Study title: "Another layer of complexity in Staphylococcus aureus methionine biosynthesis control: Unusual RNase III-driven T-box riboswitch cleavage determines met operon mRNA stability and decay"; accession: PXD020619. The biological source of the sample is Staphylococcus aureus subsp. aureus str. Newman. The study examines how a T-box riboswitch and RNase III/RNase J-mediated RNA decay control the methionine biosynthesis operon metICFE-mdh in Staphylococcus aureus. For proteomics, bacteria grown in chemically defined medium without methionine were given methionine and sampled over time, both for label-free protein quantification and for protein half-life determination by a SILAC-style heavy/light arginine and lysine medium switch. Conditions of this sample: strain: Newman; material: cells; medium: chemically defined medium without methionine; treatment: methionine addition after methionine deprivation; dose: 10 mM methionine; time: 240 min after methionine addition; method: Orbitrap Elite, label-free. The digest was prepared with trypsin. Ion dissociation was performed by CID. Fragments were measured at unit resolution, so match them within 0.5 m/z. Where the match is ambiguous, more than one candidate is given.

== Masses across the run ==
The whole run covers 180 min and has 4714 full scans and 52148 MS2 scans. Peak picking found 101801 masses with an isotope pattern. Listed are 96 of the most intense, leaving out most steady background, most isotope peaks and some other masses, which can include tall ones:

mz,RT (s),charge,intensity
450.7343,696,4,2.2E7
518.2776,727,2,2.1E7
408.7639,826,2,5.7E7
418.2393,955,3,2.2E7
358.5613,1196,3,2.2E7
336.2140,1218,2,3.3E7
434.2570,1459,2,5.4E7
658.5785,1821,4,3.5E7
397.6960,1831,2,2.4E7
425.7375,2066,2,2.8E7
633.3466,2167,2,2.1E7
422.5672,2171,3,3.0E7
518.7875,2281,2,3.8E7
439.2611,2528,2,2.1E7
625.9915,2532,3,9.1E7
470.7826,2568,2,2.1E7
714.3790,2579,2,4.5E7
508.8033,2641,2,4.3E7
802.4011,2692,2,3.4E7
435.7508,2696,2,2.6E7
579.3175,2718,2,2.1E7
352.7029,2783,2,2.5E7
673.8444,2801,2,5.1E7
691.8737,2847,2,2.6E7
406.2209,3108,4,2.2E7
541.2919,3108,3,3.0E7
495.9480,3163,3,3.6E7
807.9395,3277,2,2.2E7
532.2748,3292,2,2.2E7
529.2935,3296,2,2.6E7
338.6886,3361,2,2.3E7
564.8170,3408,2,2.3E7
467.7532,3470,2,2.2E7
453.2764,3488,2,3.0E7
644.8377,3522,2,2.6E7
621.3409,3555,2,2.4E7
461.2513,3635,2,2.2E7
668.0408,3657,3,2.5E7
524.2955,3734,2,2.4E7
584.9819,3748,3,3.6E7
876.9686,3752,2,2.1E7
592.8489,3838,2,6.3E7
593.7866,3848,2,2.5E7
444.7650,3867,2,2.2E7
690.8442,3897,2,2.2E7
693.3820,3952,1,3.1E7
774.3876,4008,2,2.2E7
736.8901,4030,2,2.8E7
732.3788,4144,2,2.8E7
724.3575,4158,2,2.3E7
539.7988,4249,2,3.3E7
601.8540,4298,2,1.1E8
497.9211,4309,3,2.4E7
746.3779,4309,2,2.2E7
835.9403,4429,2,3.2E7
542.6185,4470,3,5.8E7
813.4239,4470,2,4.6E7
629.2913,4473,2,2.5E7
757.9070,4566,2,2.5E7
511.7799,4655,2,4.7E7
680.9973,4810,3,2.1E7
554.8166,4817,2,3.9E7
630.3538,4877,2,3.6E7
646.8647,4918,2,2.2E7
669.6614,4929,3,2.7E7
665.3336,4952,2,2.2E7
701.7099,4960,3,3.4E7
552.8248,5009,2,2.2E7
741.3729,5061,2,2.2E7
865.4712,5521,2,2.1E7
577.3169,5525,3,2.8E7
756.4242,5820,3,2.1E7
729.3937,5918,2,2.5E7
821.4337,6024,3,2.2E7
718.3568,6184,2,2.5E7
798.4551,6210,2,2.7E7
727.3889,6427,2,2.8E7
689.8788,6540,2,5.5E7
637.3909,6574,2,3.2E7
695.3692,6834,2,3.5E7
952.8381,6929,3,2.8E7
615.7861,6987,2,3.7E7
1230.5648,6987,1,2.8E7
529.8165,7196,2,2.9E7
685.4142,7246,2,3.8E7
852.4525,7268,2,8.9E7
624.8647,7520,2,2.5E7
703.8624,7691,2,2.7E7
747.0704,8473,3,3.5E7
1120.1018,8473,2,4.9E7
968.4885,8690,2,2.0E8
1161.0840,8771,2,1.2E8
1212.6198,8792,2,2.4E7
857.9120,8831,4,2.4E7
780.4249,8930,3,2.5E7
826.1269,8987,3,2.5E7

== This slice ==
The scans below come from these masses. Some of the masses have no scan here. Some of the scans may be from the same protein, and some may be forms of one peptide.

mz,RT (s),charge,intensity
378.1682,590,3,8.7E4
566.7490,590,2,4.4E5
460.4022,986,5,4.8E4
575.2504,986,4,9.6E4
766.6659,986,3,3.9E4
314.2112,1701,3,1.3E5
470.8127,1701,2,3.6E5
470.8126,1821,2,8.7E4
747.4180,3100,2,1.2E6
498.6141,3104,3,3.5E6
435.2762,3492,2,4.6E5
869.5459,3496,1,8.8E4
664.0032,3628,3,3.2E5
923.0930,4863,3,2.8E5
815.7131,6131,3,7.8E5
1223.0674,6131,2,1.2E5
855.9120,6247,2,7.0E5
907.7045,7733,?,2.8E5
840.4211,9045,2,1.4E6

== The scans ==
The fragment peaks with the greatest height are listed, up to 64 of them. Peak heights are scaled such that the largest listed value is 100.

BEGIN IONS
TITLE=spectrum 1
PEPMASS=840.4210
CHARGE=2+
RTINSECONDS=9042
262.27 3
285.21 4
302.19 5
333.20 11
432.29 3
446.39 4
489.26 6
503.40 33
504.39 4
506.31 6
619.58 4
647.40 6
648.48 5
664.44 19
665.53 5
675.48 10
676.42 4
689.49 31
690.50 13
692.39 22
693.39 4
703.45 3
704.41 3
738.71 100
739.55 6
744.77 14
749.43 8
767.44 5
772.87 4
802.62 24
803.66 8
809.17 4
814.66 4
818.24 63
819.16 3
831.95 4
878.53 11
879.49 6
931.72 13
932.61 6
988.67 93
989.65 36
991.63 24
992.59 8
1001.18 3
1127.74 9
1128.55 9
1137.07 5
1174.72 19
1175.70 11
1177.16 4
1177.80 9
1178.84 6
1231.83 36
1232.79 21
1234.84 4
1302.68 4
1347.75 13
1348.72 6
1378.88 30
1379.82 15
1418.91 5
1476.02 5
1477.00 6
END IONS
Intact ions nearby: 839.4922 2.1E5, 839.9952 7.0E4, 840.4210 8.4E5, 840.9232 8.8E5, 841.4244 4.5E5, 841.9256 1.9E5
Assignment: (cam)-FPFGWGELWGIASR
Confidence in the match: 90%
Protein: Glycine--tRNA ligase (glyQS, A6QHA8)
Interpreted peaks: {"262.27": "y2", "302.19": "b2", "333.20": "y3", "432.29": "b3-NH3", "446.39": "y4", "503.40": "y5", "504.39": "y5 isotope", "506.31": "b4", "664.44": "a5", "675.48": "b5-NH3", "676.42": "b5-NH3 isotope", "689.49": "y6", "690.50": "y6 isotope", "692.39": "b5", "693.39": "b5 isotope", "738.71": "y13(2+)", "749.43": "b6", "802.62": "y7", "803.66": "y7 isotope", "878.53": "b7", "879.49": "b7 isotope", "931.72": "y8", "932.61": "y8 isotope", "988.67": "y9", "989.65": "y9 isotope", "991.63": "b8", "992.59": "b8 isotope", "1174.72": "y10", "1175.70": "y10 isotope", "1177.80": "b9", "1178.84": "b9 isotope", "1231.83": "y11", "1232.79": "y11 isotope", "1234.84": "b10", "1347.75": "b11", "1348.72": "b11 isotope", "1378.88": "y12", "1379.82": "y12 isotope", "1418.91": "b12", "1476.02": "y13"}

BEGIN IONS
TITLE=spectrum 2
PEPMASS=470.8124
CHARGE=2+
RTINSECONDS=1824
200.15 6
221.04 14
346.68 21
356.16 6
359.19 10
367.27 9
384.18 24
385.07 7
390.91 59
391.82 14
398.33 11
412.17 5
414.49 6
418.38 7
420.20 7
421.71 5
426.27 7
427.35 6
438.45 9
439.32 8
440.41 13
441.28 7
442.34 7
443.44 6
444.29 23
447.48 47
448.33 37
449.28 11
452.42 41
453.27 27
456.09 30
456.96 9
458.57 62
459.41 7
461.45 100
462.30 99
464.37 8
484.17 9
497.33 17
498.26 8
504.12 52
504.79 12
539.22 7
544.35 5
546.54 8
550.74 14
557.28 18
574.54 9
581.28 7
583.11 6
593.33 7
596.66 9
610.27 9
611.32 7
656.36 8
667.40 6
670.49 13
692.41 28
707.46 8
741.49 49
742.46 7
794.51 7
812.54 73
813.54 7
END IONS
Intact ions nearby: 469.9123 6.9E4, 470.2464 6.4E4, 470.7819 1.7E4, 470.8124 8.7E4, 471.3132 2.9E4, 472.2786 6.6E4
Assignment: KAAILPLSK
Confidence in the match: 99%
Protein: Glycine--tRNA ligase (glyQS, A6QHA8)
Interpreted peaks: {"200.15": "b2", "367.27": "b4-NH3", "384.18": "b4", "385.07": "b4 isotope", "426.27": "y4-H2O", "444.29": "y4", "461.45": "precursor-H2O(2+)", "497.33": "b5", "557.28": "y5", "670.49": "y6", "707.46": "b7", "741.49": "y7", "742.46": "y7 isotope", "812.54": "y8", "813.54": "y8 isotope"}

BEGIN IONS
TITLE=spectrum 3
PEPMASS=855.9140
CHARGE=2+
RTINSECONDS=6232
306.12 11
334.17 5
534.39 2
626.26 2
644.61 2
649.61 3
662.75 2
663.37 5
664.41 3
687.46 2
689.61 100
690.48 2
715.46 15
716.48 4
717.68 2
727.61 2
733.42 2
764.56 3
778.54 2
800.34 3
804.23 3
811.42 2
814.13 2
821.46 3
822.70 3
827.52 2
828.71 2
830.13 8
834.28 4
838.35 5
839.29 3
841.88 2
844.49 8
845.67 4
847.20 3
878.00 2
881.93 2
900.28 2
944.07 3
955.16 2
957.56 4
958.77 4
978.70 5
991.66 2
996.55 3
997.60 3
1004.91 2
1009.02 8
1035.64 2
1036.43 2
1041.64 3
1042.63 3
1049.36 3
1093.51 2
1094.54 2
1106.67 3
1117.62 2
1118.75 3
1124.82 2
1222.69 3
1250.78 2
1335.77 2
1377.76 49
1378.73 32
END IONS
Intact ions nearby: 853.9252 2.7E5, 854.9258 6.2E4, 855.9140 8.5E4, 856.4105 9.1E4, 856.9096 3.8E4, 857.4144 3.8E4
Assignment: (cam)-YIPYC(cam)IEPSLGADR
Confidence in the match: 40%
Alternative assignments: something unlisted (confidence 60%)
Protein: Glycine--tRNA ligase (glyQS, A6QHA8), if the peptide is right
Interpreted peaks: {"306.12": "a2", "334.17": "b2", "689.61": "y12(2+)", "715.46": "y7", "716.48": "y7 isotope", "844.49": "y8", "845.67": "y8 isotope", "957.56": "y9", "996.55": "b7", "1093.51": "b8", "1117.62": "y10", "1377.76": "y12", "1378.73": "y12 isotope"}

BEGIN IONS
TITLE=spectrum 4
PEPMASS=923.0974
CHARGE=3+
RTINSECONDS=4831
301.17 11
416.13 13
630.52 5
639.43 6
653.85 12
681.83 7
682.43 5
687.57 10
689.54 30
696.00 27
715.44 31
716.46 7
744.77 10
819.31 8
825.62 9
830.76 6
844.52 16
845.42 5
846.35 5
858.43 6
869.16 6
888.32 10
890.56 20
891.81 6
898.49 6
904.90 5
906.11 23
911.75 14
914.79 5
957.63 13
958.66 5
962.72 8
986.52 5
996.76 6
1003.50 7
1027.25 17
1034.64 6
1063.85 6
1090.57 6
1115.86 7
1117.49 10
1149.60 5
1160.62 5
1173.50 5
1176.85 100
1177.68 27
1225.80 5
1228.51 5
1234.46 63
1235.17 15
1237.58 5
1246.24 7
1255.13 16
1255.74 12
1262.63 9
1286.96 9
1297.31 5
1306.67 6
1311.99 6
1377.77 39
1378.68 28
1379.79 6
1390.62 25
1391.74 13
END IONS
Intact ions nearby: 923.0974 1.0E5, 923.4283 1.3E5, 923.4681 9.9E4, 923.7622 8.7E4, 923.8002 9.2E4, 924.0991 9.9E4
Assignment: YHDPETNEKYIPYC(cam)IEPSLGADR
Confidence in the match: 99%
Protein: Glycine--tRNA ligase (glyQS, A6QHA8)
Interpreted peaks: {"301.17": "b2", "416.13": "b3", "639.43": "b10(2+)", "689.54": "y12(2+)", "696.00": "b11(2+)", "715.44": "y7", "716.46": "y7 isotope", "744.77": "b12(2+)", "844.52": "y8", "845.42": "y8 isotope", "891.81": "y15(2+)", "906.11": "b14(2+)", "957.63": "y9", "958.66": "y9 isotope", "962.72": "b15(2+)", "986.52": "b8", "1027.25": "b16(2+)", "1063.85": "y18(2+)", "1117.49": "y10", "1176.85": "y20(2+)", "1234.46": "y21(2+)", "1262.63": "y11-H2O", "1297.31": "b22(2+)", "1377.77": "y12", "1378.68": "y12 isotope", "1390.62": "b11", "1391.74": "b11 isotope"}

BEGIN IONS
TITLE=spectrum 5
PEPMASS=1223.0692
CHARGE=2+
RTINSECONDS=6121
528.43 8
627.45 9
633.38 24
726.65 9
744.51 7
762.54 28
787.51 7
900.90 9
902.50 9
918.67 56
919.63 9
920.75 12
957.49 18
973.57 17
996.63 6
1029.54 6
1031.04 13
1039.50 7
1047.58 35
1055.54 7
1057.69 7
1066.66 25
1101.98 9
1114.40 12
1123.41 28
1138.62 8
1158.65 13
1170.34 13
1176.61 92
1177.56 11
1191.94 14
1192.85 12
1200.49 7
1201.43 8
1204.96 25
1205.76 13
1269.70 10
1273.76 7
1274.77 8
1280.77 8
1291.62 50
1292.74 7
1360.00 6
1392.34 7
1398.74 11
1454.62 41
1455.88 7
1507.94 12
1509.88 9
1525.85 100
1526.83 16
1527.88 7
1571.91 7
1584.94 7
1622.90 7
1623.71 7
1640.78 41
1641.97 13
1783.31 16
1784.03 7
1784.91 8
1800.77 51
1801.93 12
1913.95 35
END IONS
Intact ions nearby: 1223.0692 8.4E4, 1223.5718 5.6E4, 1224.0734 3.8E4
Assignment: VTLAFLC(cam)DAYDEEGVEGSKDAR
Confidence in the match: 99%
Protein: Glycine--tRNA ligase (glyQS, A6QHA8)
Interpreted peaks: {"627.45": "b6-H2O", "633.38": "y6", "744.51": "y7-H2O", "762.54": "y7", "787.51": "b7-H2O", "900.90": "y16(2+)", "902.50": "b8-H2O", "918.67": "y9", "919.63": "y9 isotope", "957.49": "y17(2+)", "973.57": "b9-H2O", "1029.54": "y10-H2O", "1031.04": "y18(2+)", "1047.58": "y10", "1057.69": "y19-H2O(2+)", "1066.66": "y19(2+)", "1123.41": "y20(2+)", "1158.65": "y11-H2O", "1176.61": "y11", "1177.56": "y11 isotope", "1269.70": "b11", "1273.76": "y12-H2O", "1291.62": "y12", "1292.74": "y12 isotope", "1398.74": "b12", "1454.62": "y13", "1525.85": "y14", "1526.83": "y14 isotope", "1584.94": "b14", "1622.90": "y15-H2O", "1640.78": "y15", "1641.97": "y15 isotope", "1800.77": "y16", "1801.93": "y16 isotope", "1913.95": "y17"}

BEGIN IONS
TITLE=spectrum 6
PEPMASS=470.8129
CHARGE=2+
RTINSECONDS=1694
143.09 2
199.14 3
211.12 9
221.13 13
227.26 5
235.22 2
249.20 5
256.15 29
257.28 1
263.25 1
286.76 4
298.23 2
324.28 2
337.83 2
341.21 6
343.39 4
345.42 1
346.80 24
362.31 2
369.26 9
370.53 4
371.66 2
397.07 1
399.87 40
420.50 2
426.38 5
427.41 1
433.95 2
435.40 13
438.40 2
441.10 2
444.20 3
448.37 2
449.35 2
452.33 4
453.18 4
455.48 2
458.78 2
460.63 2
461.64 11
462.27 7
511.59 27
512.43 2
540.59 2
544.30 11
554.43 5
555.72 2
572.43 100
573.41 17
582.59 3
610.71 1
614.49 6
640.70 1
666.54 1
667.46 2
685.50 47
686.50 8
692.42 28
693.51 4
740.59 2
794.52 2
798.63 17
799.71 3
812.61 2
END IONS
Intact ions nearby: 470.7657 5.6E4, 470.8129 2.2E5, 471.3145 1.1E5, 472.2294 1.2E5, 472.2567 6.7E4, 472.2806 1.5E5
Assignment: AAILPLSKK
Confidence in the match: 99%
Protein: Glycine--tRNA ligase (glyQS, A6QHA8)
Interpreted peaks: {"256.15": "b3", "286.76": "y5(2+)", "343.39": "y6(2+)", "362.31": "y3", "369.26": "b4", "399.87": "y7(2+)", "435.40": "y8(2+)", "448.37": "b5-H2O", "461.64": "precursor-H2O(2+)", "554.43": "y5-H2O", "572.43": "y5", "573.41": "y5 isotope", "667.46": "y6-H2O", "685.50": "y6", "686.50": "y6 isotope", "798.63": "y7", "799.71": "y7 isotope"}

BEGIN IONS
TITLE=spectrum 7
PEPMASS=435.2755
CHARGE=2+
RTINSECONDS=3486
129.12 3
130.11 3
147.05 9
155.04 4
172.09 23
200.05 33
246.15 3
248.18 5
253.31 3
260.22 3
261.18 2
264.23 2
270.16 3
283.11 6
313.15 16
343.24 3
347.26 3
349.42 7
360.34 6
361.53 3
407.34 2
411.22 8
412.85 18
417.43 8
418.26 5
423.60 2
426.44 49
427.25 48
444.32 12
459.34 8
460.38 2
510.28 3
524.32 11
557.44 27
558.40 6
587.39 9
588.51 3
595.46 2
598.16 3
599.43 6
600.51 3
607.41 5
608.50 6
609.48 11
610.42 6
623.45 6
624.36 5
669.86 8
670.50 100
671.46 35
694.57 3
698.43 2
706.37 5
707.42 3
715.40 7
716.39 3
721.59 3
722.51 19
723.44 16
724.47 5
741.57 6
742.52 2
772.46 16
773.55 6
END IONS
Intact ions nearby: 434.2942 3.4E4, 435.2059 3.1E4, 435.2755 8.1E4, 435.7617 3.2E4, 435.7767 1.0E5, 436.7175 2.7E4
Compared with scan 2, the neutral mass is about 71.07 Da lighter. Shared peaks include that scan's y4, y5, y6 and y7. Shifted by that mass: scan 2's b4 to 313.15 (b3 here).
Assignment: (cam)-AAILPLSK
Confidence in the match: 85%
Alternative assignments: something unlisted (confidence 15%)
Protein: Glycine--tRNA ligase (glyQS, A6QHA8)
Interpreted peaks: {"130.11": "y1-NH3", "147.05": "y1", "172.09": "a2", "200.05": "b2", "313.15": "b3", "347.26": "y3", "426.44": "precursor-H2O(2+)", "444.32": "y4", "557.44": "y5", "558.40": "y5 isotope", "670.50": "y6", "671.46": "y6 isotope", "741.57": "y7", "742.52": "y7 isotope"}

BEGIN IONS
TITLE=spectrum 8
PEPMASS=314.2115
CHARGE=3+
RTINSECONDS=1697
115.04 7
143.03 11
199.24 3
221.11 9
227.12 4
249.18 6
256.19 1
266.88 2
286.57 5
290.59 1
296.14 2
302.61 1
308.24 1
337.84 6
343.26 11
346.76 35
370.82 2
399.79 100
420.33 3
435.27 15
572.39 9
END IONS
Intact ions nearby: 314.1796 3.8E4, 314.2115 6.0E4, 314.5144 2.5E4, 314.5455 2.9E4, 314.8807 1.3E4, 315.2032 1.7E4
Same neutral mass as scan 6, at another charge and at about the same time. The peaks in common include scan 6's b3, y5, y5(2+), y6(2+), y7(2+) and y8(2+).
Assignment: AAILPLSKK
Confidence in the match: 99%
Protein: Glycine--tRNA ligase (glyQS, A6QHA8)
Interpreted peaks: {"115.04": "a2", "143.03": "b2", "256.19": "b3", "286.57": "y5(2+)", "343.26": "y6(2+)", "399.79": "y7(2+)", "435.27": "y8(2+)", "572.39": "y5"}

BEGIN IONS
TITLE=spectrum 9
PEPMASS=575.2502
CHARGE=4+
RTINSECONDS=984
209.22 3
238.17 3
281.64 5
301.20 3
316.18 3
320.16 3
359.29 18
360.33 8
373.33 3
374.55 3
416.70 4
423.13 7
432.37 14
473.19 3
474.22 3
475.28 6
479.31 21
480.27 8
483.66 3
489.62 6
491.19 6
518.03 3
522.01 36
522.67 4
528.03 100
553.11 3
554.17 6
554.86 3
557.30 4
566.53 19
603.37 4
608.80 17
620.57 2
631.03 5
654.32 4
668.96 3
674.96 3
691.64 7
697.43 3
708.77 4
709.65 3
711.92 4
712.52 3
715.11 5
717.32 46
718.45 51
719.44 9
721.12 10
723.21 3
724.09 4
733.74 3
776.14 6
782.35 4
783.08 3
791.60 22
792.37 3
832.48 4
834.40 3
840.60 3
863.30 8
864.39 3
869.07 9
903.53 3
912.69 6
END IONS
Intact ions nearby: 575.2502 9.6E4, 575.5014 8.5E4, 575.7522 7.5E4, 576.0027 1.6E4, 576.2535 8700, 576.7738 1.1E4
Assignment: HAEHSGEDFRYHDPETNEK
Confidence in the match: 99%
Protein: Glycine--tRNA ligase (glyQS, A6QHA8)
Interpreted peaks: {"209.22": "b2", "320.16": "b3-H2O", "359.29": "y6(2+)", "432.37": "b8(2+)", "475.28": "b4", "479.31": "y11(3+)", "491.19": "y4", "528.03": "b13(3+)", "566.53": "y9(2+)", "608.80": "y15(3+)", "717.32": "y6", "718.45": "y11(2+)", "721.12": "y18(3+)", "791.60": "b13(2+)", "832.48": "y7", "863.30": "b8", "864.39": "b8 isotope", "869.07": "y14(2+)"}

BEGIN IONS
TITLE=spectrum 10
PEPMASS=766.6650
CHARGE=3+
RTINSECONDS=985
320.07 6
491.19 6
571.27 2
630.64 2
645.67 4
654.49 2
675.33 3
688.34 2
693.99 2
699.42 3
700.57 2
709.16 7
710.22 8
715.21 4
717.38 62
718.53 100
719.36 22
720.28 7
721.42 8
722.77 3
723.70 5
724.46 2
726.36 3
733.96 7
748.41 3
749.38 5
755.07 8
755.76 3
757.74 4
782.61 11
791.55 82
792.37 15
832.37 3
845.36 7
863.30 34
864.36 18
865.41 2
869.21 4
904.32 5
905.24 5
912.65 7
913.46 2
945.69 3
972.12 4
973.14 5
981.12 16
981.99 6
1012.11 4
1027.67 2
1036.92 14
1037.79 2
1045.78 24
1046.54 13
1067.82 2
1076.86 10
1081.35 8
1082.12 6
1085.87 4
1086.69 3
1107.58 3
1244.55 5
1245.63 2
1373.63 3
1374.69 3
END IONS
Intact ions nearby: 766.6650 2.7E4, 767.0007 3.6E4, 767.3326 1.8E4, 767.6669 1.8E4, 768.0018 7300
The same neutral mass as scan 9, at another charge and at about the same time. The peaks in common include that scan's b8, b13(2+), y4, y6, y7, y11(2+) and y18(3+).
Assignment: HAEHSGEDFRYHDPETNEK
Confidence in the match: 99%
Protein: Glycine--tRNA ligase (glyQS, A6QHA8)
Interpreted peaks: {"320.07": "b3-H2O", "491.19": "y4", "717.38": "y6", "718.53": "y11(2+)", "721.42": "y18(3+)", "733.96": "b12(2+)", "748.41": "b7", "791.55": "b13(2+)", "832.37": "y7", "845.36": "b8-H2O", "863.30": "b8", "864.36": "b8 isotope", "912.65": "y15(2+)", "981.12": "y16(2+)", "1012.11": "b17(2+)", "1036.92": "y17-NH3(2+) or y17-H2O(2+)", "1045.78": "y17(2+)", "1076.86": "b18(2+)"}

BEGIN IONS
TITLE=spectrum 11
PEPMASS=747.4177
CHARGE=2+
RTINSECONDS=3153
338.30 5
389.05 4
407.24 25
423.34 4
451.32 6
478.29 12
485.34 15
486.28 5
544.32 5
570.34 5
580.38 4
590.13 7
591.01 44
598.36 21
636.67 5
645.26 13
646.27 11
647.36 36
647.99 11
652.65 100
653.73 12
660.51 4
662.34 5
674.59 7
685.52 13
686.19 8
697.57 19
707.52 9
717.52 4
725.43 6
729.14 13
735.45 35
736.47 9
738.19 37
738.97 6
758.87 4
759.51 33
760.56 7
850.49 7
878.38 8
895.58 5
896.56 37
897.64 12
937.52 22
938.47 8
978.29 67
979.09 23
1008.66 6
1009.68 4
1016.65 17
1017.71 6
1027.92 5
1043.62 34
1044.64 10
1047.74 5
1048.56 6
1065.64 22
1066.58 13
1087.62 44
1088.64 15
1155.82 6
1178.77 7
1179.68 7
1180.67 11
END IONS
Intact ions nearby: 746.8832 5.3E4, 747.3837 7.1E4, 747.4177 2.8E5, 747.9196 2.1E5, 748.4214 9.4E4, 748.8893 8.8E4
Assignment: TVLHFHPALAPYK
Confidence in the match: 99%
Protein: Glycine--tRNA ligase (glyQS, A6QHA8)
Interpreted peaks: {"407.24": "y3", "423.34": "a4", "451.32": "b4", "478.29": "y4", "570.34": "a5", "580.38": "b5-H2O", "591.01": "y10(2+)", "598.36": "b5", "647.36": "y11(2+)", "662.34": "y6", "717.52": "b6-H2O", "735.45": "b6", "736.47": "b6 isotope", "738.19": "precursor-H2O(2+)", "759.51": "y7", "760.56": "y7 isotope", "896.56": "y8", "897.64": "y8 isotope", "1016.65": "b9", "1017.71": "b9 isotope", "1043.62": "y9", "1044.64": "y9 isotope", "1087.62": "b10", "1088.64": "b10 isotope", "1180.67": "y10"}

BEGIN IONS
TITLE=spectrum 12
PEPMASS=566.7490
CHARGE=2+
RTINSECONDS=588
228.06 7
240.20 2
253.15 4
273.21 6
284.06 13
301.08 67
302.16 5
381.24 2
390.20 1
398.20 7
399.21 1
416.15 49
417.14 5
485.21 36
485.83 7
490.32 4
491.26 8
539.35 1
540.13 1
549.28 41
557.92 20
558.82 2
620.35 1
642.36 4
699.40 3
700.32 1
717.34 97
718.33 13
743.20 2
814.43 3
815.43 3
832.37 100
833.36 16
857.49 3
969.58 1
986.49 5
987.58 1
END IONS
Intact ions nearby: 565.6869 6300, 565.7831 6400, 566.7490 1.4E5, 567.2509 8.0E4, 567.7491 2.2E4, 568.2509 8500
Relative to scan 9, this peptide measures about 1165.49 Da lighter. The peaks in common include that scan's y4, y6 and y7.
Assignment: YHDPETNEK
Confidence in the match: 99%
Protein: Glycine--tRNA ligase (glyQS, A6QHA8)
Interpreted peaks: {"273.21": "a2", "284.06": "b2-NH3", "301.08": "b2", "390.20": "y3", "398.20": "b3-H2O", "399.21": "b3-H2O isotope", "416.15": "b3", "417.14": "b3 isotope", "485.21": "y8(2+)", "491.26": "y4", "557.92": "precursor-H2O(2+)", "642.36": "b5", "699.40": "y6-H2O", "717.34": "y6", "718.33": "y6 isotope", "743.20": "b6", "814.43": "y7-H2O", "832.37": "y7", "833.36": "y7 isotope", "857.49": "b7", "986.49": "b8", "987.58": "b8 isotope"}

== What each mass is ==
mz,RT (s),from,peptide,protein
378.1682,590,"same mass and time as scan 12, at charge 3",YHDPETNEK,glyQS
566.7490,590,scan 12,YHDPETNEK,glyQS
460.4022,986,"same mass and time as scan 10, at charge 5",HAEHSGEDFRYHDPETNEK,glyQS
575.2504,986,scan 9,HAEHSGEDFRYHDPETNEK,glyQS
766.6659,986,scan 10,HAEHSGEDFRYHDPETNEK,glyQS
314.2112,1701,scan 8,AAILPLSKK,glyQS
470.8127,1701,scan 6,AAILPLSKK,glyQS
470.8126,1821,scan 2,KAAILPLSK,glyQS
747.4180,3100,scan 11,TVLHFHPALAPYK,glyQS
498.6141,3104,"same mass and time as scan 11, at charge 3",TVLHFHPALAPYK,glyQS
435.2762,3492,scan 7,(cam)-AAILPLSK,glyQS
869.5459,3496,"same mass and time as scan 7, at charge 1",(cam)-AAILPLSK,glyQS
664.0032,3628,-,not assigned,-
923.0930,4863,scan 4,YHDPETNEKYIPYC(cam)IEPSLGADR,glyQS
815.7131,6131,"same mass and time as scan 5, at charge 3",VTLAFLC(cam)DAYDEEGVEGSKDAR,glyQS
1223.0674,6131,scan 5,VTLAFLC(cam)DAYDEEGVEGSKDAR,glyQS
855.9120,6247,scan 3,(cam)-YIPYC(cam)IEPSLGADR (only a guess),"glyQS, if the peptide is right"
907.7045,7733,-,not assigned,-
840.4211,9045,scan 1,(cam)-FPFGWGELWGIASR,glyQS

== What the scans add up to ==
- Scans 1, 2, 4, 5, 6, 7, 8, 9, 10, 11 and 12: 9 peptides of Glycine--tRNA ligase (glyQS, A6QHA8). These scans cover residues 284-297 and 305-381 of its 463 residues. Scan 3 may belong here too.